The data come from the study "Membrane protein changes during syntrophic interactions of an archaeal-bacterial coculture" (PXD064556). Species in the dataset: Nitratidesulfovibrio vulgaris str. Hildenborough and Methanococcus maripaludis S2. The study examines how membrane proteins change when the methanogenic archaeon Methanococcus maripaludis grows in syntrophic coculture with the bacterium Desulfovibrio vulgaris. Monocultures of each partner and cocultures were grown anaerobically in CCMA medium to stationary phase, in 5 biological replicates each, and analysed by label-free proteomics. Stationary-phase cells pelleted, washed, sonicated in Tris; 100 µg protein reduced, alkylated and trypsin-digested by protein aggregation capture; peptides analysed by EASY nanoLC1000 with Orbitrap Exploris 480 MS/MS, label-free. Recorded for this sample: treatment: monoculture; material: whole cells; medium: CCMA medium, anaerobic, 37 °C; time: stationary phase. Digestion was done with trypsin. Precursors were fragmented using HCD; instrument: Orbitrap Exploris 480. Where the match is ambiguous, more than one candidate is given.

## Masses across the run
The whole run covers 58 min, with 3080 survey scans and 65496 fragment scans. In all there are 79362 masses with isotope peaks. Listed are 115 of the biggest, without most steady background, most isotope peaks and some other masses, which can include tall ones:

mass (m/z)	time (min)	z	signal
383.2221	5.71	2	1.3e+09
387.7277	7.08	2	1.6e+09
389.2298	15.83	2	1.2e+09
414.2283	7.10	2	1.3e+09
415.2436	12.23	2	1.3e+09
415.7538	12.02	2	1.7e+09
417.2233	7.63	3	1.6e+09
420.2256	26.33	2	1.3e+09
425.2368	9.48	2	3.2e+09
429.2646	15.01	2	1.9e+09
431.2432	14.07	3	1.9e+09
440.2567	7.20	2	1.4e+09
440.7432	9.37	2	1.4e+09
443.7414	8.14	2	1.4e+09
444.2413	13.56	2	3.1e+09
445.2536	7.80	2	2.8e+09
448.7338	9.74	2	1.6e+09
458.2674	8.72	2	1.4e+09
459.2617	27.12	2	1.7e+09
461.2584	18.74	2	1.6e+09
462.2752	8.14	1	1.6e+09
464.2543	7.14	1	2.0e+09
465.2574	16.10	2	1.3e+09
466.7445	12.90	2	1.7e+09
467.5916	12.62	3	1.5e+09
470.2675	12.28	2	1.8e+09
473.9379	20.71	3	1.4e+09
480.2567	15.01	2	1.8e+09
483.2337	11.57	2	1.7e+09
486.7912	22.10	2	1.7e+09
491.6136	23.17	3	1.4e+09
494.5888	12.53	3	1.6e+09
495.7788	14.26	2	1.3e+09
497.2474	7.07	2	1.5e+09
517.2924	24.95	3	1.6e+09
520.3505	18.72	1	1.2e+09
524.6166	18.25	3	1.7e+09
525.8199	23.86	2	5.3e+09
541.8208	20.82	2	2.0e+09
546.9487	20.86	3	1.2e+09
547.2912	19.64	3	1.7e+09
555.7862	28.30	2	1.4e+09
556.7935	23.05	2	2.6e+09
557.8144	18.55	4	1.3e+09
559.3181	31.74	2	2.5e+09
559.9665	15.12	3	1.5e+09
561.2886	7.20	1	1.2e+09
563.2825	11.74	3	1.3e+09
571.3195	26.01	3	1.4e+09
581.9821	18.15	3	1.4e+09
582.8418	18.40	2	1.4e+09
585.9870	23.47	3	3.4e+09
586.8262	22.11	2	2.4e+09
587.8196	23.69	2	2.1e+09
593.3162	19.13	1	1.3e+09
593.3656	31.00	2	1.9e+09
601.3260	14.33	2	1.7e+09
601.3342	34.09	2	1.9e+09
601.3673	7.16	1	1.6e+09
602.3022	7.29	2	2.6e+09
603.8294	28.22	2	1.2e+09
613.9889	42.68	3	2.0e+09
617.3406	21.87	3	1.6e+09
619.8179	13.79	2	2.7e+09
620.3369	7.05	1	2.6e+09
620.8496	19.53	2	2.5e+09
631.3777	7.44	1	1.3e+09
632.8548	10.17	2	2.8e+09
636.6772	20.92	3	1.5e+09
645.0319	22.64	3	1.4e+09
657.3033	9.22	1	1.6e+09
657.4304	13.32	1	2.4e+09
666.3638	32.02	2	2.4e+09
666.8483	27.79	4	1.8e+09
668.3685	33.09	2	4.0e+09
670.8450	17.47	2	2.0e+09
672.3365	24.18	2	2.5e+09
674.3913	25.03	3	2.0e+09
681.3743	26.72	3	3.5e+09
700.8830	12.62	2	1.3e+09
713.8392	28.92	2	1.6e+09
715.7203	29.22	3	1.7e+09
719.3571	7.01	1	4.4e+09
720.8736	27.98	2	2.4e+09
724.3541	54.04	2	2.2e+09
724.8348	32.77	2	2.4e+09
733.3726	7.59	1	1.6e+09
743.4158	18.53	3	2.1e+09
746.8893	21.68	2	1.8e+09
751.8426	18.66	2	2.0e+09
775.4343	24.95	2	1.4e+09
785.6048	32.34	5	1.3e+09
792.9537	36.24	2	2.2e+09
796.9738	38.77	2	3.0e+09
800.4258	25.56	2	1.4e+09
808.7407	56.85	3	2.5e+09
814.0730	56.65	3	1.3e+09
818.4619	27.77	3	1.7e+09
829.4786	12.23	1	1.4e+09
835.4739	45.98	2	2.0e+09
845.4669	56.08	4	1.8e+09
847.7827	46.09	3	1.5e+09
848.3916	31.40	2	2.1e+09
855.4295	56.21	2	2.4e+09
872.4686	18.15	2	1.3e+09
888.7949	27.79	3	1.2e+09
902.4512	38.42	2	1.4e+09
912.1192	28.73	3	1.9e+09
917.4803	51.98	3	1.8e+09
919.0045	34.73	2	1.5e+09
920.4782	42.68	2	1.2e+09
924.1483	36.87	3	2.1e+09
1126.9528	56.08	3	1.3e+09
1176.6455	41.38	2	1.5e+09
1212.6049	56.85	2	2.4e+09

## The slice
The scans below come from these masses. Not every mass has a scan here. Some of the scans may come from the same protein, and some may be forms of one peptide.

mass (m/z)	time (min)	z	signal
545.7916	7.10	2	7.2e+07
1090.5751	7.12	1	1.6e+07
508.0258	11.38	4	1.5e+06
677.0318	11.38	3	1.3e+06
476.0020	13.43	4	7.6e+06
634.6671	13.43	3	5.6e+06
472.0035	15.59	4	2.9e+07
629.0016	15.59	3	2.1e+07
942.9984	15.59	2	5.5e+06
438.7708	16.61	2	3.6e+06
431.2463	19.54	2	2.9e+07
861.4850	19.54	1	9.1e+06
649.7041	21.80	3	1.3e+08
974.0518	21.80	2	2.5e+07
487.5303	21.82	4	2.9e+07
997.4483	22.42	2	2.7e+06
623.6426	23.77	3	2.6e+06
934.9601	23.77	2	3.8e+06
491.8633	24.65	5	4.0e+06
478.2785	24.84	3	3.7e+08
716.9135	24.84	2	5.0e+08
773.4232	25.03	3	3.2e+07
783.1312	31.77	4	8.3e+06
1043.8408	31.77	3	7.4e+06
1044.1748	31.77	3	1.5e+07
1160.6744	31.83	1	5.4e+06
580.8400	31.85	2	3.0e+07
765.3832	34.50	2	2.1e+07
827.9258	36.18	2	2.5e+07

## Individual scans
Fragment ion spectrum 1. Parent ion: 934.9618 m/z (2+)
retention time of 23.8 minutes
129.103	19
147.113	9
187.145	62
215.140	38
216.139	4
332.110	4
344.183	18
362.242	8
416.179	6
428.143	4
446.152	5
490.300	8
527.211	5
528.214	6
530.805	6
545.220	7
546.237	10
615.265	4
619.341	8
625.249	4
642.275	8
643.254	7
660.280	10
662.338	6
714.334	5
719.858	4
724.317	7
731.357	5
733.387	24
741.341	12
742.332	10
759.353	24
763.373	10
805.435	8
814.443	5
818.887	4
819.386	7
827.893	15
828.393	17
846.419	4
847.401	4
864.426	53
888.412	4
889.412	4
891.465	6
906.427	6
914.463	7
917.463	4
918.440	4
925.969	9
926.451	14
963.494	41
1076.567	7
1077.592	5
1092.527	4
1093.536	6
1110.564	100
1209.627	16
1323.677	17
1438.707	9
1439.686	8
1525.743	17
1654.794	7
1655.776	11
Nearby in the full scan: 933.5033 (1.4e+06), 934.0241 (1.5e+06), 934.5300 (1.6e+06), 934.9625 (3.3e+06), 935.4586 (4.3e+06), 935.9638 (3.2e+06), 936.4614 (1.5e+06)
Explained peaks: y1 +K at 147.113, y3 +SK at 362.242, y4 +Q at 490.300, y5 +E at 619.341, y6 +N at 733.387, y7 +M at 864.426, y8 +V at 963.494, y9 +F at 1110.564, y10 +V at 1209.627, y11 +N at 1323.677, y11^2 at 662.338, y12 +D at 1438.707, y12^2 at 719.858, y13 +S at 1525.743, y13^2 at 763.373, y14 +E at 1654.794, y14^2 at 827.893, b2 +TL at 215.140, b3 +E at 344.183, b5 +SD at 546.237, b6 +N at 660.280, b7 +V at 759.353, b8 +F at 906.427, y1-H2O at 129.103, y7-H2O at 846.419, y7-NH3 at 847.401, y9-NH3 at 1093.536, y14-H2O^2 at 818.887, y14-NH3^2 at 819.386, b6-H2O at 642.275, b6-NH3 at 643.254, b7-H2O at 741.341, b7-NH3 at 742.332, b8-H2O at 888.412, a2 at 187.145, a7 at 731.357, prec-NH3^2 at 926.451, internal ESD at 332.110, internal SDNV at 416.179, internal ESDN at 446.152, y14^2 M+1 at 828.393, b8-H2O M+1 at 889.412
Interpretation: TLESDNVFVMNEQSKK [99%]

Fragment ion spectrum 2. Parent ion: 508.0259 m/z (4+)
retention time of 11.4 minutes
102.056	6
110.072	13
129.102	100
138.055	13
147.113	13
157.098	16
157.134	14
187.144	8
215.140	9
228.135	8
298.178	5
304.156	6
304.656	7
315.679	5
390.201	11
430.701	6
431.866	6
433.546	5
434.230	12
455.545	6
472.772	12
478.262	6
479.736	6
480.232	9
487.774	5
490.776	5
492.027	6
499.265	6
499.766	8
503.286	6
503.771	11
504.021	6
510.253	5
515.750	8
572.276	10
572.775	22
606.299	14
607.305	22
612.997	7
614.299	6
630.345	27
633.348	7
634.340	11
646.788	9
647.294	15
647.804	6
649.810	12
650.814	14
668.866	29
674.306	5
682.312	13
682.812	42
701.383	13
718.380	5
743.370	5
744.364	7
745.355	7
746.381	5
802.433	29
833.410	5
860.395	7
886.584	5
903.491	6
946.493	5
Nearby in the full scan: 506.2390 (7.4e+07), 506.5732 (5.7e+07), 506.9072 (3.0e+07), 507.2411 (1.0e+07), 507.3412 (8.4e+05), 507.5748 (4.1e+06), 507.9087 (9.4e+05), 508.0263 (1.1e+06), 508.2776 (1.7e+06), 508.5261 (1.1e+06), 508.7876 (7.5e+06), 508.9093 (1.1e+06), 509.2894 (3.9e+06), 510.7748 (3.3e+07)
Explained peaks: y1 +K at 147.113, y3 +NE at 390.201, y4 +I at 503.286, y6 +NT at 718.380, y7 +D at 833.410, y8 +L at 946.493, y12^2 at 701.383, y16^3 at 634.340, b6 at 743.370, b8^2 +IV at 478.262, y1-H2O at 129.102, prec-CH4SO^4 at 492.027, prec-NH3^4 at 503.771, Imm-E at 102.056, Imm-H at 110.072, prec-NH3^4 M+1 at 504.021
Interpretation: KHM[Oxidation]KSDIVKLDNTINEK [90%]

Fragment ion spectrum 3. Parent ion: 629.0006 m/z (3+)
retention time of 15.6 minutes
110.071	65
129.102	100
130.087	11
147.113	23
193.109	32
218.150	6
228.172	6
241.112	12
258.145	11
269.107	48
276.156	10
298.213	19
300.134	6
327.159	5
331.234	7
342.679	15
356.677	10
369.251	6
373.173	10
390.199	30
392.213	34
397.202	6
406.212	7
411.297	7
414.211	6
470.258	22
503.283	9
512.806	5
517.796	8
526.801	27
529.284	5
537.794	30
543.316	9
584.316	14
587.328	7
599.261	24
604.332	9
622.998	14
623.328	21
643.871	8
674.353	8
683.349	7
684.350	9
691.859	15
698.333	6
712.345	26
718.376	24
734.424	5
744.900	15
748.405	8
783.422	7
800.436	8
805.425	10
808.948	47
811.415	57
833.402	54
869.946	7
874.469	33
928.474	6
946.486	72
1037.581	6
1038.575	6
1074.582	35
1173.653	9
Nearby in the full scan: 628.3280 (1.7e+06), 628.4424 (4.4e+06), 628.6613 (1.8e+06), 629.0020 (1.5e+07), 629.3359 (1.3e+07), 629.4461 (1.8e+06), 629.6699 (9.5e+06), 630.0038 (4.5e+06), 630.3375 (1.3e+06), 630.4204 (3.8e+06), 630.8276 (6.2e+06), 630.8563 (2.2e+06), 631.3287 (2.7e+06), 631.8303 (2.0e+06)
Compared with scan 2, the neutral mass is about 144.09 Da lighter. The peaks in common include that scan's y1, y3, y4, y6, y7 and y8. Moved by the same mass, divided by the ion's charge: that scan's b6 to 599.261 (b5 here), b8^2 to 406.212 (b7^2 here).
Explained peaks: y1 +K at 147.113, y2 +E at 276.156, y3 +N at 390.199, y4 +I at 503.283, y5 +T at 604.332, y6 +N at 718.376, y7 +D at 833.402, y8 +L at 946.486, y9 +K at 1074.582, y9^2 at 537.794, y10 +V at 1173.653, y10^2 at 587.328, y11^2 +I at 643.871, y13^2 +SD at 744.900, y14^2 +K at 808.948, y15^2 +M at 874.469, b2 +HM at 269.107, b3 +K at 397.202, b5 +SD at 599.261, b5^2 at 300.134, b6 +I at 712.345, b6^2 at 356.677, b7 +V at 811.415, b7^2 at 406.212, b8^2 +K at 470.258, b9^2 +L at 526.801, b10^2 +D at 584.316, b12^2 +NT at 691.859, b13^2 +I at 748.405, b14^2 +N at 805.425, b15^2 +E at 869.946, y1-H2O at 129.102, y1-NH3 at 130.087, y2-H2O at 258.145, y3-NH3 at 373.173, y8-H2O at 928.474, y9-NH3^2 at 529.284, y14-NH3^2 at 800.436, b9-H2O^2 at 517.796, b12-NH3^2 at 683.349, a2 at 241.112, a6 at 684.350, a7 at 783.422, prec-H2O^3 at 622.998, prec-NH3^3 at 623.328, internal VK at 228.172, Imm-H at 110.071
Interpretation: HMKSDIVKLDNTINEK [99%]

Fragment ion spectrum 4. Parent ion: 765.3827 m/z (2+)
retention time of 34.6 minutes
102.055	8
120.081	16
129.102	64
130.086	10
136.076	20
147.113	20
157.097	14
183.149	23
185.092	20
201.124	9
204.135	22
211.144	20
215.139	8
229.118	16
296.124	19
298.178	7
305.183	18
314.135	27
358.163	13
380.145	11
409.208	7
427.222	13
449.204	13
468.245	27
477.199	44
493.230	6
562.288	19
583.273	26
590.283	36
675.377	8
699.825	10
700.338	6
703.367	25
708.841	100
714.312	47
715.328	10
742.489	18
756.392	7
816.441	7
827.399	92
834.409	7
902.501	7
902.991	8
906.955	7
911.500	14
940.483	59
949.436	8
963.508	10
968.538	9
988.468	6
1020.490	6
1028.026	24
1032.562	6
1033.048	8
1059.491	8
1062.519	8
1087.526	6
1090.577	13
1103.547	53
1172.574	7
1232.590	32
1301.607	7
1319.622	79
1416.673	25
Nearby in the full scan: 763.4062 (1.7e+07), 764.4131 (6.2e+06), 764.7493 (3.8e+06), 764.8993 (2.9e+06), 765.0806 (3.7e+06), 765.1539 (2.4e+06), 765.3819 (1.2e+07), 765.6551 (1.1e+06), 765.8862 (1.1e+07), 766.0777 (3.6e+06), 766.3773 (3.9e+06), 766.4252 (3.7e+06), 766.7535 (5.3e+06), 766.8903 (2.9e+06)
Explained peaks: y1 +K at 147.113, y2 +G at 204.135, y3 +T at 305.183, y4 +Y at 468.245, y5 +D at 583.273, y6 +M at 714.312, y7 +L at 827.399, y8 +I at 940.483, y9 +Y at 1103.547, y10 +E at 1232.590, y11 +S at 1319.622, y12 +P at 1416.673, y12^2 at 708.841, b2 +IP at 211.144, b3 +S at 298.178, b4 +E at 427.222, b5 +Y at 590.283, b6 +I at 703.367, b9 +LMD at 1062.519, y1-H2O at 129.102, y1-NH3 at 130.086, y11-H2O at 1301.607, b4-H2O at 409.208, a2 at 183.149, a5 at 562.288, a6 at 675.377, internal PS-CO at 157.097, internal PS at 185.092, internal PSE-H2O at 296.124, internal PSE at 314.135, internal SEY at 380.145, internal PSEY at 477.199, internal SEYI at 493.230, Imm-E at 102.055, Imm-Y at 136.076
Interpretation: IPSEYILMDYTGK [99%]

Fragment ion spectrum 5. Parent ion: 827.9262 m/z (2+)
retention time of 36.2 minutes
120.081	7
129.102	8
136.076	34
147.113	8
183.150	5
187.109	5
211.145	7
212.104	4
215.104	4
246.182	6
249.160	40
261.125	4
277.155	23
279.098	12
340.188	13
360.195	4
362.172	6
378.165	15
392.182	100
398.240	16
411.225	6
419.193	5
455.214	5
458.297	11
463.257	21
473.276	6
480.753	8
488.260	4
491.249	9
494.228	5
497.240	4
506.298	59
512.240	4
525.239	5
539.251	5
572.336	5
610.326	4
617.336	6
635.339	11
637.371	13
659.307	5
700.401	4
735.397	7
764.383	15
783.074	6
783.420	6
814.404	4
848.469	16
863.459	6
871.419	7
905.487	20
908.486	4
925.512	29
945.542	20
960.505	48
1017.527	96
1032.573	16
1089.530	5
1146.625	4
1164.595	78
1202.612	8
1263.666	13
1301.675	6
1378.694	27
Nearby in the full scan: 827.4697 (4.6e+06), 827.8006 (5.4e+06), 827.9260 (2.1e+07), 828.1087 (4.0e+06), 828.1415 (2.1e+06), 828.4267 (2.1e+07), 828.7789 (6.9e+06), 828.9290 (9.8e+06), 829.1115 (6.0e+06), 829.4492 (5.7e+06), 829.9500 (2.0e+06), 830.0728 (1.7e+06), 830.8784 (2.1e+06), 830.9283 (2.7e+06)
Explained peaks: y1 +K at 147.113, y2 +V at 246.182, y4 +PY at 506.298, y5 +E at 635.339, y6 +E at 764.383, y7 +V at 863.459, y8 +P at 960.505, y8^2 at 480.753, y9 +G at 1017.527, y10 +F at 1164.595, y11 +V at 1263.666, y12 +D at 1378.694, b2 +IY at 277.155, b3 +D at 392.182, b4 +V at 491.249, y1-H2O at 129.102, y5-H2O at 617.336, a2 at 249.160, a4 at 463.257, internal DV-CO at 187.109, internal DV at 215.104, internal PY at 261.125, internal YD at 279.098, internal PYV at 360.195, internal DVF at 362.172, internal YDV at 378.165, internal DVFG at 419.193, internal PVEE at 455.214, internal YDVF at 525.239, Imm-F at 120.081, Imm-Y at 136.076
Interpretation: IYDVFGPVEEPYVK [99%]
Probably mixed in: MVEEIKPDFIVYIGPNPAAPGPK (3+, m/z 828.11): y4 at 398.240, y7 at 637.371, y9 at 848.469, y10 at 905.487, b9 at 1089.530, b10 at 1202.612, b11 at 1301.675

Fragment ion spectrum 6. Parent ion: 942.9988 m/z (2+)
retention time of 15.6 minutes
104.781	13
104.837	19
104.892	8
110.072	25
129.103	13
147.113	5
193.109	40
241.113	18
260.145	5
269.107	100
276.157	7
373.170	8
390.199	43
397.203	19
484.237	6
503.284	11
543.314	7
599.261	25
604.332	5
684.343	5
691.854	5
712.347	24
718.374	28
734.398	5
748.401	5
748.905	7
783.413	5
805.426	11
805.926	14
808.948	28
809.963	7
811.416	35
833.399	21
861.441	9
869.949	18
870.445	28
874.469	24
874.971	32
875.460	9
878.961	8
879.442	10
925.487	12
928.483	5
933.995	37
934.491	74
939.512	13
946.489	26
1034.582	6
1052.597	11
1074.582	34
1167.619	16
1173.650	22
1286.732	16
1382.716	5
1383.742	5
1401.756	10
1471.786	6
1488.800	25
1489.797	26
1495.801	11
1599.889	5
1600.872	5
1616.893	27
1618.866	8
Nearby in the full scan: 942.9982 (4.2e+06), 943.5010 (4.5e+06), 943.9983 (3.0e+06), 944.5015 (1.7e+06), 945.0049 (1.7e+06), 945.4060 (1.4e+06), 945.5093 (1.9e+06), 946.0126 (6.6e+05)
Same neutral mass as scan 3, in a different charge state and at about the same time. The peaks in common include scan 3's y5, y6, y7, y8, y9, y10, y14^2 and y15^2.
Explained peaks: y1 +K at 147.113, y2 +E at 276.157, y3 +N at 390.199, y4 +I at 503.284, y5 +T at 604.332, y6 +N at 718.374, y7 +D at 833.399, y8 +L at 946.489, y9 +K at 1074.582, y10 +V at 1173.650, y11 +I at 1286.732, y12 +D at 1401.756, y13 +S at 1488.800, y14 +K at 1616.893, y14^2 at 808.948, y15^2 +M at 874.469, b2 +HM at 269.107, b3 +K at 397.203, b4 +S at 484.237, b5 +D at 599.261, b6 +I at 712.347, b7 +V at 811.416, b8 +K at 939.512, b9 +L at 1052.597, b10 +D at 1167.619, b12 +NT at 1382.716, b12^2 at 691.854, b13 +I at 1495.801, b13^2 at 748.401, b14^2 +N at 805.426, b15^2 +E at 869.949, y1-H2O at 129.103, y3-NH3 at 373.170, y8-H2O at 928.483, y12-H2O at 1383.742, b9-H2O at 1034.582, b15-NH3^2 at 861.441, a2 at 241.113, prec-H2O^2 at 933.995, prec-NH3^2 at 934.491, internal MK at 260.145, Imm-H at 110.072, b13^2 M+1 at 748.905, b14^2 M+1 at 805.926, b15^2 M+1 at 870.445, y15^2 M+1 at 874.971, y13 M+1 at 1489.797
Interpretation: HMKSDIVKLDNTINEK [99%]

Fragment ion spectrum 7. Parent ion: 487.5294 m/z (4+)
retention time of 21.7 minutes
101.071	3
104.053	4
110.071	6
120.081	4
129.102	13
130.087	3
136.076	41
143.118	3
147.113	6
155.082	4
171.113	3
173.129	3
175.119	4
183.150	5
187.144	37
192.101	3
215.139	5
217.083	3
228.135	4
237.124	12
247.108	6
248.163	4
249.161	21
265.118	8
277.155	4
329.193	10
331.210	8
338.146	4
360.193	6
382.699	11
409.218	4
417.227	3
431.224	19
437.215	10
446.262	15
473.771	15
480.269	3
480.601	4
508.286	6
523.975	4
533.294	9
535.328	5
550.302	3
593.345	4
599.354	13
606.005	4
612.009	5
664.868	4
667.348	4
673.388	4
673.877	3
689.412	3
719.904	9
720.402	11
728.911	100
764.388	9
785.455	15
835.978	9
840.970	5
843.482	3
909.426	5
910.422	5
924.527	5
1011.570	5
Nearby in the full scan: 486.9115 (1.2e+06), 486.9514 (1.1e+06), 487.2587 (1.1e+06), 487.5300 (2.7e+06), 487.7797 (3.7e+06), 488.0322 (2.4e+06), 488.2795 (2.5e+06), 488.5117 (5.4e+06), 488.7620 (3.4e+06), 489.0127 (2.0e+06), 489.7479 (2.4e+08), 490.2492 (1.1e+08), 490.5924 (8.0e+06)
Explained peaks: y1 +K at 147.113, y2 +T at 248.163, y4 +PT at 446.262, y5 +S at 533.294, y13^2 at 728.911, y14^2 +I at 785.455, y14^3 at 523.975, y15^2 +T at 835.978, y16^3 +Y at 612.009, b2 +IY at 277.155, y1-H2O at 129.102, y1-NH3 at 130.087, y13-H2O^2 at 719.904, y13-NH3^2 at 720.402, b3-H2O at 360.193, a2 at 249.161, internal TI-CO at 187.144, internal TI at 215.139, internal YT-CO at 237.124, internal YT-H2O at 247.108, internal YT at 265.118, internal TNKS at 431.224, Imm-Y at 136.076
Interpretation: IYTIPLRDVTNKSPTTK [99%]

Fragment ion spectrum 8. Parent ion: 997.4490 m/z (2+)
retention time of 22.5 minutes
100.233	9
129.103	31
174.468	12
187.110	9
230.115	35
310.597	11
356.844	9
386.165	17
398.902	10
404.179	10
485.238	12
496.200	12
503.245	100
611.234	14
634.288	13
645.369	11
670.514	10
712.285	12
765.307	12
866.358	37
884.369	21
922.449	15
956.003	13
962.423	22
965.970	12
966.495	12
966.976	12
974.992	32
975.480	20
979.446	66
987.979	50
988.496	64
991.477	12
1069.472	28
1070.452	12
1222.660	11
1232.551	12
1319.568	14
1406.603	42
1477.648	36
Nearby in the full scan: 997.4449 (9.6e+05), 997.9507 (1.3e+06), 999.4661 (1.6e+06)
Explained peaks: y5 at 503.245, y6 +M at 634.288, y10 at 1069.472, y11 +Y at 1232.551, y12 +S at 1319.568, y13 +S at 1406.603, y14 +A at 1477.648, b2 +TQ at 230.115, b4 +SS at 404.179, y1-H2O at 129.103, y2-NH3 at 187.110, y5-H2O at 485.238, b4-H2O at 386.165
Interpretation: TQSSIASSYGYNTMPDSGK [90%]

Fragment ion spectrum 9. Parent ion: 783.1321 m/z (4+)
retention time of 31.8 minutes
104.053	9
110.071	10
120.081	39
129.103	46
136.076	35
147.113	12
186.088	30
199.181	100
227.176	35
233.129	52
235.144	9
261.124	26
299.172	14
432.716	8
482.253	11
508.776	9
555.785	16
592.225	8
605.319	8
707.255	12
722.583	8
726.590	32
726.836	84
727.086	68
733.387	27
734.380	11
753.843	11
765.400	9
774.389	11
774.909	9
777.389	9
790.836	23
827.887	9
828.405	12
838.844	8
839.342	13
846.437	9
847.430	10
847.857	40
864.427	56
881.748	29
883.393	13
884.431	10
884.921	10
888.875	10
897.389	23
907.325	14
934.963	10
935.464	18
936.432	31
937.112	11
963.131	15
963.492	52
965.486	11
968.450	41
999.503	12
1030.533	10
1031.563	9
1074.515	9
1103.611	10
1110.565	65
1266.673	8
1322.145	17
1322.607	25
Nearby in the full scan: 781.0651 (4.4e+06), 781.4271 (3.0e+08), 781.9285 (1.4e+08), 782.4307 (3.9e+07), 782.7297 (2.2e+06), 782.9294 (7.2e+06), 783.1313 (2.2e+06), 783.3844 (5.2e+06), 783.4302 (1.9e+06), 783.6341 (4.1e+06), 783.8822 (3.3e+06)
Relative to scan 1, the neutral mass is about 1260.59 Da heavier. Recurring here: that scan's y1, y6, y7, y8, y9 and y14^2.
Explained peaks: y1 +K at 147.113, y6 at 733.387, y7 +M at 864.427, y7^2 at 432.716, y8 +V at 963.492, y8^2 at 482.253, y9 +F at 1110.565, y9^2 at 555.785, y10^2 +V at 605.319, y14^2 at 827.887, y15^2 +L at 884.431, y16^2 +T at 934.963, y23^3 at 881.748, y25^3 +PY at 968.450, y25^4 at 726.590, b2 +II at 227.176, y1-H2O at 129.103, a2 at 199.181, internal PY-CO at 233.129, internal PY at 261.124, internal PYSED at 592.225, internal PYSEDD at 707.255, Imm-M at 104.053, Imm-F at 120.081, Imm-Y at 136.076, y25^4 M+1 at 726.836, y25^4 M+2 at 727.086, y16^2 M+1 at 935.464
Interpretation: IIPYSEDDAEKTLESDNVFVMNEQSKK [90%]

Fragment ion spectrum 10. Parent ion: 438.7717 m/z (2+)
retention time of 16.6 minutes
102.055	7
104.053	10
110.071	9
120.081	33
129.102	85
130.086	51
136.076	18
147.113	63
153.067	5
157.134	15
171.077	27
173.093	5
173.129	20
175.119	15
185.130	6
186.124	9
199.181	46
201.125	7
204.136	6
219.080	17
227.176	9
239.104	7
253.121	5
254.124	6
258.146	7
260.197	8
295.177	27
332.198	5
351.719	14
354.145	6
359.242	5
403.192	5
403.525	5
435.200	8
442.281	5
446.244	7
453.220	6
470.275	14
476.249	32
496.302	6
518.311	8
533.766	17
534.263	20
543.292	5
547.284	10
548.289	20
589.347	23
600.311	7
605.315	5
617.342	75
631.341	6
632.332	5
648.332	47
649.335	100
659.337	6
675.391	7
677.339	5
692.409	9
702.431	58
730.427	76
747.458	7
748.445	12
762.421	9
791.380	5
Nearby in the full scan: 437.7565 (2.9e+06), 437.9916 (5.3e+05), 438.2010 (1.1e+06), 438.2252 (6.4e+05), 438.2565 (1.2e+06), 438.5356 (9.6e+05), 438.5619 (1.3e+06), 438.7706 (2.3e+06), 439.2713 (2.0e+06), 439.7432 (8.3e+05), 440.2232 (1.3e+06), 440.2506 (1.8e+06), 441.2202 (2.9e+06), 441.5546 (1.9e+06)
Explained peaks: y1 +K at 147.113, y2 +L at 260.197, y5 +REF at 692.409, b2 +AI at 185.130, b4 +RE at 470.275, b5 +F at 617.342, b6 +L at 730.427, y1-H2O at 129.102, y1-NH3 at 130.086, y5-NH3 at 675.391, b5-NH3 at 600.311, a2 at 157.134, a4 at 442.281, a5 at 589.347, a6 at 702.431, Imm-E at 102.055, Imm-F at 120.081
Interpretation: AIREFLK [90%]

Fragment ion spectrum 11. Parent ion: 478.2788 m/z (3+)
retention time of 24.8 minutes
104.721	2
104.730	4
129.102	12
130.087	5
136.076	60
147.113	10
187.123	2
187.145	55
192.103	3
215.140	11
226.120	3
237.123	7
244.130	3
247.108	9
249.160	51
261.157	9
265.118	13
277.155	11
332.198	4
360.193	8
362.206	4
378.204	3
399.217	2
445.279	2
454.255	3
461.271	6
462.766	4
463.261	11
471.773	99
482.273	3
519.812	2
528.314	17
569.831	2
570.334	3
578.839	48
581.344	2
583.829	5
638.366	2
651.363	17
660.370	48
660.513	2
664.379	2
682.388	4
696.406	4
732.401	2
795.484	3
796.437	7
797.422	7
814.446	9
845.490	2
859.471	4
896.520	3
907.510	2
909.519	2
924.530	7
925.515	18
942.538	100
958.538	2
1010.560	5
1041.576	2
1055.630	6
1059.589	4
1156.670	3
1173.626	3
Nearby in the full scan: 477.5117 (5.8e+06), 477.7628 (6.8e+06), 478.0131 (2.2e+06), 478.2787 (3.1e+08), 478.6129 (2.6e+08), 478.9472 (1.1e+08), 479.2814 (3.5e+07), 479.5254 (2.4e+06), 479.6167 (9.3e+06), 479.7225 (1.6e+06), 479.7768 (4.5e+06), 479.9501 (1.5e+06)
Against scan 7, the neutral mass is about 514.27 Da lighter. Recurring here: that scan's b2 and y1. Moved by the same mass, divided by the ion's charge: that scan's y13^2 to 471.773 (y8^2 here), y14^2 to 528.314 (y9^2 here), y15^2 to 578.839 (y10^2 here).
Explained peaks: y1 +K at 147.113, y2 +N at 261.157, y3 +T at 362.206, y4 +V at 461.271, y6 +RD at 732.401, y7 +L at 845.490, y8 +P at 942.538, y8^2 at 471.773, y9 +I at 1055.630, y9^2 at 528.314, y10 +T at 1156.670, y10^2 at 578.839, y11^2 +Y at 660.370, b2 +IY at 277.155, b3 +T at 378.204, y1-H2O at 129.102, y1-NH3 at 130.087, y2-NH3 at 244.130, y8-H2O at 924.530, y8-NH3 at 925.515, y8-H2O^2 at 462.766, y8-NH3^2 at 463.261, y10-H2O^2 at 569.831, y11-H2O^2 at 651.363, b3-H2O at 360.193, b5-H2O at 570.334, a2 at 249.160, internal TI-CO at 187.145, internal TI at 215.140, internal YT-CO at 237.123, internal YT-H2O at 247.108, internal YT at 265.118, internal PLRD at 482.273, internal PLRDV at 581.344, internal PLRDVT at 682.388, Imm-Y at 136.076
Interpretation: IYTIPLRDVTNK [99%]

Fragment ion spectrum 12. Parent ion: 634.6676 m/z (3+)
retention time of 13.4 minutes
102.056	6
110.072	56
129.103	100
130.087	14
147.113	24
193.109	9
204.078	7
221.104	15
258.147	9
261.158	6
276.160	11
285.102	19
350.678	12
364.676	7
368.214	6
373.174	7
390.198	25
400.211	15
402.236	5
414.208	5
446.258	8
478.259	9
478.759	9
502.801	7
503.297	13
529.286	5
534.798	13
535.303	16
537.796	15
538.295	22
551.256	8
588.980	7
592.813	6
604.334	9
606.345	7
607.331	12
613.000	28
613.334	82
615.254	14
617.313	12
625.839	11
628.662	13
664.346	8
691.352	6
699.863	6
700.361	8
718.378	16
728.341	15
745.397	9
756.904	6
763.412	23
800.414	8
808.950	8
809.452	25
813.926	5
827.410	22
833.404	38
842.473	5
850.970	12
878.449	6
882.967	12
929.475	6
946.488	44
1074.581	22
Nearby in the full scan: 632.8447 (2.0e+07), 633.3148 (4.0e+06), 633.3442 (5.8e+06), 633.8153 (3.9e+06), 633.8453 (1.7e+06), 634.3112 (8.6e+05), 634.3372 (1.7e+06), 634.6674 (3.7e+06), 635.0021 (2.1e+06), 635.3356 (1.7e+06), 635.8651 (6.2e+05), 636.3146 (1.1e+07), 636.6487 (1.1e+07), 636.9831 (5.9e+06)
Explained peaks: y1 +K at 147.113, y2 +E at 276.160, y3 +N at 390.198, y5 +TI at 604.334, y6 +N at 718.378, y7 +D at 833.404, y8 +L at 946.488, y9 +K at 1074.581, y9^2 at 537.796, y14^2 at 808.950, b2 +HM[Oxidation] at 285.102, b5 +KSD at 615.254, b6 +I at 728.341, b6^2 at 364.676, b7 +V at 827.410, b7^2 at 414.208, b8^2 +K at 478.259, b9^2 +L at 534.798, b12^2 +DNT at 699.863, y1-H2O at 129.103, y1-NH3 at 130.087, y2-H2O at 258.147, y3-NH3 at 373.174, y6-H2O at 700.361, y8-NH3 at 929.475, y9-NH3^2 at 529.286, b2-CH4SO at 221.104, b5-CH4SO at 551.256, b6-CH4SO at 664.346, b7-CH4SO at 763.412, b12-NH3^2 at 691.352, prec-CH4SO^3 at 613.000, prec-NH3^3 at 628.662, Imm-E at 102.056, Imm-H at 110.072, b8^2 M+1 at 478.759, b9^2 M+1 at 535.303, y9^2 M+1 at 538.295, prec-CH4SO^3 M+1 at 613.334, y14^2 M+1 at 809.452
Interpretation: HM[Oxidation]KSDIVKLDNTINEK at M+1 [65%] / H[Oxidation]MKSDIVKLDNTINEK at M+1 [35%]
Too few site-determining ions to place the modification firmly.

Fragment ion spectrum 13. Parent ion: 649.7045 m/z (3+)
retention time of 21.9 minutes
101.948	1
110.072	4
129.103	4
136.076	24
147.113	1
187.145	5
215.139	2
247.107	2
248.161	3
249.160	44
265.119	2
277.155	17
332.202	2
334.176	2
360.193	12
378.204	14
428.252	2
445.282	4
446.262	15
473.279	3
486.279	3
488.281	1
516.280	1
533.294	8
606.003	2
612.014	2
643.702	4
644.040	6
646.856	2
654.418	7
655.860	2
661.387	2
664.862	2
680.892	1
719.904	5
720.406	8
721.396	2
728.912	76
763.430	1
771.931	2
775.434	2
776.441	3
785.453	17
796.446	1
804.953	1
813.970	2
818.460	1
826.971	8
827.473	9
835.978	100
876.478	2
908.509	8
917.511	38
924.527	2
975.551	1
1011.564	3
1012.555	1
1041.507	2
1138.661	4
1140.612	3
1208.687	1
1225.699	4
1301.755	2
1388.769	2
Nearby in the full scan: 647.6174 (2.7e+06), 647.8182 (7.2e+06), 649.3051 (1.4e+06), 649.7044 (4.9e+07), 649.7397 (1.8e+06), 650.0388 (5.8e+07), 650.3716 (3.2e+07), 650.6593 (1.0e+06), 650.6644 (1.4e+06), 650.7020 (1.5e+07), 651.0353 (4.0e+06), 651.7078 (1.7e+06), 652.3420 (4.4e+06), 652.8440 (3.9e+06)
Same neutral mass as scan 7, at another charge and at about the same time. Recurring here: scan 7's b2, y1, y2, y4, y5, y13^2, y14^2 and y15^2.
Explained peaks: y1 +K at 147.113, y2 +T at 248.161, y4 +PT at 446.262, y5 +S at 533.294, y6 +K at 661.387, y7 +N at 775.434, y8 +T at 876.478, y9 +V at 975.551, y9^2 at 488.281, y13^2 at 728.912, y14^2 +I at 785.453, y15^2 +T at 835.978, y16^2 +Y at 917.511, b2 +IY at 277.155, b3 +T at 378.204, y1-H2O at 129.103, y4-H2O at 428.252, y13-H2O^2 at 719.904, y13-NH3^2 at 720.406, y14-H2O^2 at 776.441, y15-H2O^2 at 826.971, y15-NH3^2 at 827.473, y16-H2O^2 at 908.509, b3-H2O at 360.193, b4-H2O at 473.279, a2 at 249.160, prec-H2O^3 at 643.702, internal TI-CO at 187.145, internal TI at 215.139, internal YT-H2O at 247.107, internal YT at 265.119, Imm-Y at 136.076, prec-H2O^3 M+1 at 644.040
Interpretation: IYTIPLRDVTNKSPTTK [99%]

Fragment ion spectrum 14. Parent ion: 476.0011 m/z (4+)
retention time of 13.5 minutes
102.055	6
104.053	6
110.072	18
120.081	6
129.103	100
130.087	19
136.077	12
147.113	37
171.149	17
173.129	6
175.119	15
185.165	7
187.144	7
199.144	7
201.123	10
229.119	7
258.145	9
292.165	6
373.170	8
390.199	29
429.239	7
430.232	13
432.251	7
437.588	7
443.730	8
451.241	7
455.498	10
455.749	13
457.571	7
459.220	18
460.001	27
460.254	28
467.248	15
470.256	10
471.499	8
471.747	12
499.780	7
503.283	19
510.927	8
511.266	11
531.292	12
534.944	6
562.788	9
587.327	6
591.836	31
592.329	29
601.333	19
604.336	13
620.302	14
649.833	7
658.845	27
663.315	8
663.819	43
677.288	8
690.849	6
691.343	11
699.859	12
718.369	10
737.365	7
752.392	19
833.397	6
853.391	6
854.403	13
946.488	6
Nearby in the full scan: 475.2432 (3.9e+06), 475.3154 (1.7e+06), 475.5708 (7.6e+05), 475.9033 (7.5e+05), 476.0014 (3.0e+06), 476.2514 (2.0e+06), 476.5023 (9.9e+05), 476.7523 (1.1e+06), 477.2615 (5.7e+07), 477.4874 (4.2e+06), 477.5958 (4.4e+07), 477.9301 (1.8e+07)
Compared with scan 6, the neutral mass is about 15.99 Da heavier. The peaks in common include that scan's y1, y3, y4, y5, y6, y7 and y8. Shifted by that mass, divided by the ion's charge: that scan's b12^2 to 699.859.
Explained peaks: y1 +K at 147.113, y3 +NE at 390.199, y4 +I at 503.283, y5 +T at 604.336, y6 +N at 718.369, y7 +D at 833.397, y8 +L at 946.488, y10^2 +VK at 587.327, b12^2 at 699.859, y1-H2O at 129.103, y1-NH3 at 130.087, y2-H2O at 258.145, y3-NH3 at 373.170, b12-H2O^2 at 690.849, b12-NH3^2 at 691.343, prec-CH4SO^4 at 460.001, prec-H2O^4 at 471.499, prec-NH3^4 at 471.747, Imm-E at 102.055, Imm-M at 104.053, Imm-H at 110.072, prec-CH4SO^4 M+1 at 460.254
Interpretation: HM[Oxidation]KSDIVKLDNTINEK [99%]

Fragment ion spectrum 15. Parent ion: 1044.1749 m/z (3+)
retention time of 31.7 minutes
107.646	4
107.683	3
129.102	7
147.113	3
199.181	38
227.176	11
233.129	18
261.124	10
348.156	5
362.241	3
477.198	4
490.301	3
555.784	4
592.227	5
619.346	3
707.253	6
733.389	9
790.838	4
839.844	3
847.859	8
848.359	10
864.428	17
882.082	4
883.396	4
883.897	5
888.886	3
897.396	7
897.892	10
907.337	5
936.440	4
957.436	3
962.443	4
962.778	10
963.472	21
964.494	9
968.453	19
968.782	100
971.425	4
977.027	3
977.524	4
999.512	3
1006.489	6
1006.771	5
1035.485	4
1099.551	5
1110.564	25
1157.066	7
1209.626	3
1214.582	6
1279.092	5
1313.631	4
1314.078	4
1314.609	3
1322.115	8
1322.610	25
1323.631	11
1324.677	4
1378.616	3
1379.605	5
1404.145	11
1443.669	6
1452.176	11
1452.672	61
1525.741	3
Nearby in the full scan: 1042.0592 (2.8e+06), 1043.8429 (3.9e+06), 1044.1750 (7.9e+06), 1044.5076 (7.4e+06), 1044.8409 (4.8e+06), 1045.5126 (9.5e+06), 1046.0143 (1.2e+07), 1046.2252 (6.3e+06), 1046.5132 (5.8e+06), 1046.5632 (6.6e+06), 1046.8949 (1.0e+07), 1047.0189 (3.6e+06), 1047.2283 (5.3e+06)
Compared with scan 9, the neutral mass is about 1.00 Da heavier. Recurring here: scan 9's b2, y1, y6, y7, y9 and y9^2. Shifted by that mass, divided by the ion's charge: that scan's y25^3 to 968.782.
Explained peaks: y1 +K at 147.113, y3 +SK at 362.241, y4 +Q at 490.301, y5 +E at 619.346, y6 +N at 733.389, y7 +M at 864.428, y9 +FV at 1110.564, y9^2 at 555.784, y10 +V at 1209.626, y11 +N[Deamidated] at 1324.677, y17^2 at 999.512, y19^2 +AE at 1099.551, y20^2 +D at 1157.066, y21^2 +D at 1214.582, y22^2 +E at 1279.092, y23^2 +S at 1322.610, y24^2 +Y at 1404.145, y25^2 +P at 1452.672, y25^3 at 968.782, b2 +II at 227.176, y1-H2O at 129.102, y23-NH3^2 at 1314.078, y25-H2O^2 at 1443.669, a2 at 199.181, internal PY-CO at 233.129, internal PY at 261.124, internal PYS at 348.156, internal PYSE at 477.198, internal PYSED at 592.227, internal PYSEDD at 707.253
Interpretation: IIPYSEDDAEKTLESDN[Deamidated]VFVMNEQSKK [90%]

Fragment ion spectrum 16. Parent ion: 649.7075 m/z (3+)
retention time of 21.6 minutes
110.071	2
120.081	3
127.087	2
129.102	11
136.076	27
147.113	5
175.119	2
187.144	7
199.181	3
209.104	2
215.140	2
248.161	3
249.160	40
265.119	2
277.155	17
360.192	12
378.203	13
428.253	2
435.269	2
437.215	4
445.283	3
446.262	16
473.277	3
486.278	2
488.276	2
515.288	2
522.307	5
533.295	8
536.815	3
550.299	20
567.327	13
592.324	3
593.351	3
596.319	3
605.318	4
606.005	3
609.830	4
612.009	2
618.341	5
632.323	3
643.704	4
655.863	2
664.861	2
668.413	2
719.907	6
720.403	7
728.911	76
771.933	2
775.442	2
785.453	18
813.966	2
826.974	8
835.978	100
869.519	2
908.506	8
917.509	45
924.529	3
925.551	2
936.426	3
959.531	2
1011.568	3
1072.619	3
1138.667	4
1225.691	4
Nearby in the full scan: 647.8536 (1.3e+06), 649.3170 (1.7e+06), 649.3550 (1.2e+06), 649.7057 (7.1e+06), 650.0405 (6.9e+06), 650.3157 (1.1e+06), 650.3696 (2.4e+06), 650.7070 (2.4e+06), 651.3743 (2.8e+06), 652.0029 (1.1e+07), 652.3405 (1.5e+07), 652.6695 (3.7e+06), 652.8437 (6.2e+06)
Same precursor as scan 13 and at about the same time. Shared peaks include that scan's y2, y4, y5, y9^2, y13^2, y14^2, y15^2 and y16^2.
Explained peaks: y1 +K at 147.113, y2 +T at 248.161, y4 +PT at 446.262, y5 +S at 533.295, y9^2 at 488.276, y13^2 at 728.911, y14^2 +I at 785.453, y15^2 +T at 835.978, y16^2 +Y at 917.509, y16^3 at 612.009, b2 +IY at 277.155, b3 +T at 378.203, y1-H2O at 129.102, y4-H2O at 428.253, y5-H2O at 515.288, y13-H2O^2 at 719.907, y13-NH3^2 at 720.403, y15-H2O^2 at 826.974, y16-H2O^2 at 908.506, b3-H2O at 360.192, b4-H2O at 473.277, a2 at 249.160, prec-H2O^3 at 643.704, internal TI-CO at 187.144, internal TI at 215.140, internal YT at 265.119, Imm-Y at 136.076
Interpretation: IYTIPLRDVTNKSPTTK [99%]

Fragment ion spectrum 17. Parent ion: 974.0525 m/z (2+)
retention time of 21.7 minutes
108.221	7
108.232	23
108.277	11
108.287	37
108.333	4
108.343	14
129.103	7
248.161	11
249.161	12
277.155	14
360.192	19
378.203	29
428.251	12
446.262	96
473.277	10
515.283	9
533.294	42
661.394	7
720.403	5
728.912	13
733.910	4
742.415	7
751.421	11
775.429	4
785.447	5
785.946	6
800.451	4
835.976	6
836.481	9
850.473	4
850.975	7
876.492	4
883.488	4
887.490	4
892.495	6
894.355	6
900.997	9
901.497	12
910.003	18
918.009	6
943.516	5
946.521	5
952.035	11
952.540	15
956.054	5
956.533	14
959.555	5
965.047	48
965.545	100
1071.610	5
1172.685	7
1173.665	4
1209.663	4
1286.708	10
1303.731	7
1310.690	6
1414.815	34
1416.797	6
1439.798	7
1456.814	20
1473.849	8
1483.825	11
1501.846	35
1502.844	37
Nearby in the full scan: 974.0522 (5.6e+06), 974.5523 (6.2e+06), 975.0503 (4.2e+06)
Same neutral mass as scan 13, in a different charge state and at about the same time. Recurring here: that scan's y4, y5, y6, y7, y8, y13^2, y14^2 and y15^2.
Explained peaks: y2 +TK at 248.161, y4 +PT at 446.262, y5 +S at 533.294, y6 +K at 661.394, y7 +N at 775.429, y8 +T at 876.492, y13 at 1456.814, y13^2 at 728.912, y14^2 +I at 785.447, y15^2 +T at 835.976, b2 +IY at 277.155, b3 +T at 378.203, b9 at 1071.610, b10 +T at 1172.685, b11 +N at 1286.708, b12 +K at 1414.815, b13 +S at 1501.846, b13^2 at 751.421, b15^2 +PT at 850.473, b16^2 +T at 900.997, y1-H2O at 129.103, y4-H2O at 428.251, y5-H2O at 515.283, y13-NH3 at 1439.798, y13-NH3^2 at 720.403, b3-H2O at 360.192, b4-H2O at 473.277, b13-H2O at 1483.825, b13-H2O^2 at 742.415, b16-NH3^2 at 892.495, a2 at 249.161, a13 at 1473.849, prec-H2O^2 at 965.047, prec-NH3^2 at 965.545, y14^2 M+1 at 785.946, y15^2 M+1 at 836.481, b15^2 M+1 at 850.975, b16^2 M+1 at 901.497, b13 M+1 at 1502.844
Interpretation: IYTIPLRDVTNKSPTTK [99%]

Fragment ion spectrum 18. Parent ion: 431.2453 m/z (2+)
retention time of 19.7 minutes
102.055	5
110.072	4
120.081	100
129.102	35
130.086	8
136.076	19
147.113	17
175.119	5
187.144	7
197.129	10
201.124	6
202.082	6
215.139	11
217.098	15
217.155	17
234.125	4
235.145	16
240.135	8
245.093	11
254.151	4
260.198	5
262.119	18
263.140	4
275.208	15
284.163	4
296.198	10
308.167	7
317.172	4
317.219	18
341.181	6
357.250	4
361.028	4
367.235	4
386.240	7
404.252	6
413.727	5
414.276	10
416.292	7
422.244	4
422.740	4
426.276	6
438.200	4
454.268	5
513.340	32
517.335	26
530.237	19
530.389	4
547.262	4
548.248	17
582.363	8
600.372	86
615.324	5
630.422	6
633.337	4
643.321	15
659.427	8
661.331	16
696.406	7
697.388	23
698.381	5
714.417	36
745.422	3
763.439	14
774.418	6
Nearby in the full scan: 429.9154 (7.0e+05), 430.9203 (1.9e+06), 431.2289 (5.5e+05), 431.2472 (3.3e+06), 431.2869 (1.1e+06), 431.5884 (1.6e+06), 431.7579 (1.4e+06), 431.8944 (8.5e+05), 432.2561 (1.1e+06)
Explained peaks: y1 +K at 147.113, y2 +I at 260.198, y3 +G at 317.219, y4 +V at 416.292, y5 +P at 513.340, y6 +S at 600.372, y7 +N at 714.417, b2 +FN at 262.119, y1-H2O at 129.102, y1-NH3 at 130.086, y6-H2O at 582.363, y7-H2O at 696.406, y7-NH3 at 697.388, b2-NH3 at 245.093, a2 at 234.125, prec-H2O^2 at 422.244, internal PV at 197.129, internal NS at 202.082, internal PVG at 254.151, internal SPV at 284.163, internal SPVG at 341.181, internal PVGI at 367.235, Imm-F at 120.081
Interpretation: FNSPVGIK [99%]

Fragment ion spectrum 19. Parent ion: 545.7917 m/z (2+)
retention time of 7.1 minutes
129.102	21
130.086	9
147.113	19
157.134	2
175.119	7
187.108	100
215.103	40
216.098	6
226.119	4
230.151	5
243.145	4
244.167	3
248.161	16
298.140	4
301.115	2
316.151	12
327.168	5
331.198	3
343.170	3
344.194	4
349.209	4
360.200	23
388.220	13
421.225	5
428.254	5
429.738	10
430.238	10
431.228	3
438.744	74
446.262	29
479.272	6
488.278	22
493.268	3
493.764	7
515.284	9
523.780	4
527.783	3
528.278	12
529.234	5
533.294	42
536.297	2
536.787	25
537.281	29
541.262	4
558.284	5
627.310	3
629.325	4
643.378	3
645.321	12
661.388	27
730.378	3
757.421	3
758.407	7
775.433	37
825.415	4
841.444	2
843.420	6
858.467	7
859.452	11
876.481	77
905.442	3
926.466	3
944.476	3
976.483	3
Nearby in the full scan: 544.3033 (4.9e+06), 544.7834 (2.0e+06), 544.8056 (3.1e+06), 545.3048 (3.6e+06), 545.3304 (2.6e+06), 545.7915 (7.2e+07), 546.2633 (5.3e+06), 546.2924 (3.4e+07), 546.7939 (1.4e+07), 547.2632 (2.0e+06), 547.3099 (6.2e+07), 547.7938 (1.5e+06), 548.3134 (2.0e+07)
Against scan 7, this peptide measures about 856.52 Da lighter. The peaks in common include scan 7's y1, y2, y4 and y5.
Explained peaks: y1 +K at 147.113, y2 +T at 248.161, y3 +T at 349.209, y4 +P at 446.262, y5 +S at 533.294, y6 +K at 661.388, y6^2 at 331.198, y7 +N at 775.433, y7^2 at 388.220, y8 +T at 876.481, y8^2 at 438.744, y9^2 +V at 488.278, b2 +DV at 215.103, b3 +T at 316.151, b5 +NK at 558.284, b6 +S at 645.321, b8 +PT at 843.420, b9 +T at 944.476, y1-H2O at 129.102, y1-NH3 at 130.086, y2-H2O at 230.151, y4-H2O at 428.254, y5-H2O at 515.284, y6-H2O at 643.378, y7-H2O at 757.421, y7-NH3 at 758.407, y8-H2O at 858.467, y8-NH3 at 859.452, y8-H2O^2 at 429.738, y9-H2O^2 at 479.272, b3-H2O at 298.140, b5-NH3 at 541.262, b6-H2O at 627.310, b8-H2O at 825.415, b9-H2O at 926.466, a2 at 187.108, prec-H2O^2 at 536.787, prec-NH3^2 at 537.281, internal TN at 216.098, internal NK at 243.145, internal TNK at 344.194, internal TNKS at 431.228, y8-H2O^2 M+1 at 430.238
Interpretation: DVTNKSPTTK [99%]

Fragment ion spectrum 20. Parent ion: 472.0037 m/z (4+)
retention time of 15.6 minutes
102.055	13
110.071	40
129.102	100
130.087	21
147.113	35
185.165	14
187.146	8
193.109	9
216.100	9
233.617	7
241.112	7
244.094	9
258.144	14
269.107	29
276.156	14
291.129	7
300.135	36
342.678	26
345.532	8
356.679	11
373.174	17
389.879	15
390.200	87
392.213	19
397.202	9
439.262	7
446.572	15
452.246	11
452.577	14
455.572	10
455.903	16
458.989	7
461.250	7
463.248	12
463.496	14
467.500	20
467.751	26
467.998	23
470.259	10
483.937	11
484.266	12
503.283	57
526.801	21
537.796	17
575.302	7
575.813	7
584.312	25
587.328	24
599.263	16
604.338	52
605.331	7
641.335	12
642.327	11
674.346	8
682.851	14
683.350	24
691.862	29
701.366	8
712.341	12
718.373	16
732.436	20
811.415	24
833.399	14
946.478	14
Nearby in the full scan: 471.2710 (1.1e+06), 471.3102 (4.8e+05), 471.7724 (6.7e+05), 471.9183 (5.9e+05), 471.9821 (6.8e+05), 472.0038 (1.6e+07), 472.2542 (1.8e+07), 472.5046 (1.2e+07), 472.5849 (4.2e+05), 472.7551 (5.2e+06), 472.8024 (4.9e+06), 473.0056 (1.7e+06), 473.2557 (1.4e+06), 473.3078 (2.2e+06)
The same neutral mass as scan 6, at another charge and at about the same time. Recurring here: scan 6's y1, y2, y3, y4, y5, y6, y7 and y8.
Explained peaks: y1 +K at 147.113, y2 +E at 276.156, y3 +N at 390.200, y4 +I at 503.283, y5 +T at 604.338, y6 +N at 718.373, y7 +D at 833.399, y8 +L at 946.478, y9^2 +K at 537.796, y10^2 +V at 587.328, b2 +HM at 269.107, b3 +K at 397.202, b5 +SD at 599.263, b5^2 at 300.135, b6 +I at 712.341, b6^2 at 356.679, b7 +V at 811.415, b8^2 +K at 470.259, b9^2 +L at 526.801, b10^2 +D at 584.312, b10^3 at 389.879, b11^2 +N at 641.335, b12^2 +T at 691.862, y1-H2O at 129.102, y1-NH3 at 130.087, y2-H2O at 258.144, y3-NH3 at 373.174, b4-H2O^2 at 233.617, b5-H2O^2 at 291.129, b8-H2O^2 at 461.250, b12-H2O^2 at 682.851, b12-NH3^2 at 683.350, a2 at 241.112, prec-H2O^4 at 467.500, prec-NH3^4 at 467.751, internal NT at 216.100, internal NE at 244.094, Imm-E at 102.055, Imm-H at 110.071, prec-NH3^4 M+1 at 467.998
Interpretation: HMKSDIVKLDNTINEK [99%]

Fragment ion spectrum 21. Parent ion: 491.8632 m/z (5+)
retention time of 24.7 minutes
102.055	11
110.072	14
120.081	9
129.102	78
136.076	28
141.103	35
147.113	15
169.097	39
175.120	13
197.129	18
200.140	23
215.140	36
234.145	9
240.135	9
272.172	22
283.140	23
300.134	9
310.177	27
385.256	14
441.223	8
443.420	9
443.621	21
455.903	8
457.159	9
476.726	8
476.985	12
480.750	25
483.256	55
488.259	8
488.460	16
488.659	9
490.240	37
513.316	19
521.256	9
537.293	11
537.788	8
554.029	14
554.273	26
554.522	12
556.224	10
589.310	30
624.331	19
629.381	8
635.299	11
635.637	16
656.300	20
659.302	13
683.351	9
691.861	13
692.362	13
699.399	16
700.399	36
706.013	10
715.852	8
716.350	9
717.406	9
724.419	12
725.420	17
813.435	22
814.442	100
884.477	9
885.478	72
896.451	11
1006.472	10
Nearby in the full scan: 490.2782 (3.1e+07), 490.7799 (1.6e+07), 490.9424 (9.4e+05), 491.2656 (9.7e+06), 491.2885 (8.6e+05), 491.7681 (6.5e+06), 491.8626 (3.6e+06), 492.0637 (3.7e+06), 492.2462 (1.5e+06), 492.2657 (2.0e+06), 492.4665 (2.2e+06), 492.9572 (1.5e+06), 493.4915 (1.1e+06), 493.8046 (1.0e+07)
Against scan 20, the neutral mass is about 570.29 Da heavier. Recurring here: that scan's b5^2 and b12^2. Shifted by that mass: scan 20's y1 to 717.406 (y5 here).
Explained peaks: y1 +R at 175.120, y3 +WE at 490.240, y4 +V at 589.310, y5 +K at 717.406, y7^2 +NE at 480.750, y8^2 +I at 537.293, b5^2 at 300.134, b12^2 at 691.861, y5-H2O at 699.399, b12-NH3^2 at 683.351, prec-H2O^5 at 488.259, prec-NH3^5 at 488.460, Imm-E at 102.055, Imm-H at 110.072, prec-NH3^5 M+1 at 488.659, b12^2 M+1 at 692.362
Interpretation: HMKSDIVKLDNTINEKVWER [90%]

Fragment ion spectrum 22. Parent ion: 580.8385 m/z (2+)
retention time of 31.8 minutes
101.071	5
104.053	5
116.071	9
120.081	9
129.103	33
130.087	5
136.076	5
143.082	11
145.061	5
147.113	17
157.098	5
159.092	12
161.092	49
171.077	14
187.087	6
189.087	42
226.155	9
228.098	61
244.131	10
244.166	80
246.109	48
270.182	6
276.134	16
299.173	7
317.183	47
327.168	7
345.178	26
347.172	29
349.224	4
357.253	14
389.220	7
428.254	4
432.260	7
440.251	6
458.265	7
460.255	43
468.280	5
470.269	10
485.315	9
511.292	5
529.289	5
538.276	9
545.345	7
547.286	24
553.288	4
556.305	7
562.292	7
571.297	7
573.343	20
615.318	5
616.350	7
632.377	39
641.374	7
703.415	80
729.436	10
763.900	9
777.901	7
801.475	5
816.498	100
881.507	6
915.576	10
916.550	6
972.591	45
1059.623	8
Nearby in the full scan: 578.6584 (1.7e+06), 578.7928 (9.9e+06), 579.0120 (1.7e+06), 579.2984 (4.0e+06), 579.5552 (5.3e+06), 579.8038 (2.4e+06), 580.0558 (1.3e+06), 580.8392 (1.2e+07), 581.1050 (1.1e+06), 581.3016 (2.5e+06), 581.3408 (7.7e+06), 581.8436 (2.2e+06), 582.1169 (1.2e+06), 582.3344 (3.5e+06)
Explained peaks: y1 +K at 147.113, y2 +P at 244.166, y3 +I at 357.253, y4 +Q at 485.315, y5 +F at 632.377, y6 +A at 703.415, y7 +L at 816.498, y8 +V at 915.576, y9 +G at 972.591, y10 +S at 1059.623, b2 +TS at 189.087, b3 +G at 246.109, b4 +V at 345.178, b5 +L at 458.265, y1-H2O at 129.103, y1-NH3 at 130.087, y2-H2O at 226.155, y4-NH3 at 468.280, b2-H2O at 171.077, b3-H2O at 228.098, b4-H2O at 327.168, b5-H2O at 440.251, b6-H2O at 511.292, a2 at 161.092, a4 at 317.183, internal SG at 145.061, internal GV at 157.098, internal SGV at 244.131, internal GVL at 270.182, internal FQ at 276.134, internal AFQ at 347.172, internal FQI at 389.220, internal LAFQ at 460.255, Imm-Q at 101.071, Imm-F at 120.081
Interpretation: TSGVLAFQIPK [99%]

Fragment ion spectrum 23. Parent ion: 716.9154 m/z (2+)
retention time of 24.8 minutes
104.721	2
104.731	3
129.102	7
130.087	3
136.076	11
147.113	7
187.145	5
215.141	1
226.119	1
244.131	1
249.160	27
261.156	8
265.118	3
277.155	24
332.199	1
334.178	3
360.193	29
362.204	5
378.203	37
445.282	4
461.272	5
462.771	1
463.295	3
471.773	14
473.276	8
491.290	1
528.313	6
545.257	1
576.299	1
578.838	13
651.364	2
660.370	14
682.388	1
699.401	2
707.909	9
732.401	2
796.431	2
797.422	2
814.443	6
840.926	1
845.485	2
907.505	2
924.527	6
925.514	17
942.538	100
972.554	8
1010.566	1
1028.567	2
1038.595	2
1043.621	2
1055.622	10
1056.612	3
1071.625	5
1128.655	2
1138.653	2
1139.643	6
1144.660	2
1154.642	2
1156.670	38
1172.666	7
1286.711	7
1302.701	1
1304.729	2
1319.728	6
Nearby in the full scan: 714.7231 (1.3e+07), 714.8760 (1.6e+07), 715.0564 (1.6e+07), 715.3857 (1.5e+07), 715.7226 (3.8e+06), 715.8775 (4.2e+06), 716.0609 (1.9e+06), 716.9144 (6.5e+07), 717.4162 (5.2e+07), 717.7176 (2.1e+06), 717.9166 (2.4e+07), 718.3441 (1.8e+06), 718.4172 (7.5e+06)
Same neutral mass as scan 11, at another charge and at about the same time. The peaks in common include scan 11's y7, y8, y8^2, y9, y9^2, y10, y10^2 and y11^2.
Explained peaks: y1 +K at 147.113, y2 +N at 261.156, y3 +T at 362.204, y4 +V at 461.272, y5 +D at 576.299, y6 +R at 732.401, y7 +L at 845.485, y8 +P at 942.538, y8^2 at 471.773, y9 +I at 1055.622, y9^2 at 528.313, y10 +T at 1156.670, y10^2 at 578.838, y11 +Y at 1319.728, y11^2 at 660.370, b2 +IY at 277.155, b3 +T at 378.203, b4 +I at 491.290, b8 at 972.554, b9 +V at 1071.625, b10 +T at 1172.666, b11 +N at 1286.711, y1-H2O at 129.102, y1-NH3 at 130.087, y2-NH3 at 244.131, y8-H2O at 924.527, y8-NH3 at 925.514, y8-H2O^2 at 462.771, y9-NH3 at 1038.595, y10-H2O at 1138.653, y10-NH3 at 1139.643, y11-NH3 at 1302.701, y11-H2O^2 at 651.364, b3-H2O at 360.193, b4-H2O at 473.276, a2 at 249.160, a4 at 463.295, a9 at 1043.621, prec-H2O^2 at 707.909, internal TI-CO at 187.145, internal TI at 215.141, internal YT at 265.118, internal PLRDVT at 682.388, Imm-Y at 136.076
Interpretation: IYTIPLRDVTNK [99%]

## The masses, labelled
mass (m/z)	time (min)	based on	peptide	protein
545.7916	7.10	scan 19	DVTNKSPTTK	rpl31e
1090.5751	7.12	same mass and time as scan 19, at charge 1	DVTNKSPTTK	rpl31e
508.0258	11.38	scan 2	KHM[Oxidation]KSDIVKLDNTINEK	rpl31e
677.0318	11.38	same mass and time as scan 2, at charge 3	KHM[Oxidation]KSDIVKLDNTINEK	rpl31e
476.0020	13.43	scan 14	HM[Oxidation]KSDIVKLDNTINEK	rpl31e
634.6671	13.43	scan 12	HM[Oxidation]KSDIVKLDNTINEK at M+1 (site uncertain)	rpl31e
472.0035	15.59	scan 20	HMKSDIVKLDNTINEK	rpl31e
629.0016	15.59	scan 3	HMKSDIVKLDNTINEK	rpl31e
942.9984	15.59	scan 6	HMKSDIVKLDNTINEK	rpl31e
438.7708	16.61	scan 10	AIREFLK	rpl31e
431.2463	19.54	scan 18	FNSPVGIK	Uncharacterized protein (Q6M175)
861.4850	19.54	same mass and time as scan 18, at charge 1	FNSPVGIK	Uncharacterized protein (Q6M175)
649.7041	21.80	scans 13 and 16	IYTIPLRDVTNKSPTTK	rpl31e
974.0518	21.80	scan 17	IYTIPLRDVTNKSPTTK	rpl31e
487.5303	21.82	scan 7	IYTIPLRDVTNKSPTTK	rpl31e
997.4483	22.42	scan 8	TQSSIASSYGYNTMPDSGK	DUF4352 domain-containing protein (Q6M0T7)
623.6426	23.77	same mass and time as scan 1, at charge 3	TLESDNVFVMNEQSKK	Uncharacterized protein (Q6M175)
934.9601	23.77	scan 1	TLESDNVFVMNEQSKK	Uncharacterized protein (Q6M175)
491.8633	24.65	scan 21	HMKSDIVKLDNTINEKVWER	rpl31e
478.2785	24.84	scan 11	IYTIPLRDVTNK	rpl31e
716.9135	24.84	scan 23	IYTIPLRDVTNK	rpl31e
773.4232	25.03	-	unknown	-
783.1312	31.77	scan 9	IIPYSEDDAEKTLESDNVFVMNEQSKK	Uncharacterized protein (Q6M175)
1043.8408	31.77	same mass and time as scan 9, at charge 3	IIPYSEDDAEKTLESDNVFVMNEQSKK	Uncharacterized protein (Q6M175)
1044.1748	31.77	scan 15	IIPYSEDDAEKTLESDN[Deamidated]VFVMNEQSKK	Uncharacterized protein (Q6M175)
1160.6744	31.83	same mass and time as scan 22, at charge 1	TSGVLAFQIPK	DUF4352 domain-containing protein (Q6M0T7)
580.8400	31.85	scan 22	TSGVLAFQIPK	DUF4352 domain-containing protein (Q6M0T7)
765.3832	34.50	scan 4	IPSEYILMDYTGK	DUF4352 domain-containing protein (Q6M0T7)
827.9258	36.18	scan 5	IYDVFGPVEEPYVK	Uncharacterized protein (Q6M175)

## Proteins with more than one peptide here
- Scans 1, 5, 9, 15 and 18: 4 peptides of Uncharacterized protein (MMP0042, Q6M175). These scans cover residues 25-32 and 43-83 of its 93 residues.
- Scans 2, 3, 6, 7, 10, 11, 12, 13, 14, 16, 17, 19, 20, 21 and 23: 7 peptides of Large ribosomal subunit protein eL31 (rpl31e, Q6M155). These scans cover residues 6-22 and 30-57 of its 83 residues.
- Scans 4, 8 and 22: 3 peptides of DUF4352 domain-containing protein (MMP0181, Q6M0T7). These scans cover residues 51-82 and 139-149 of its 179 residues.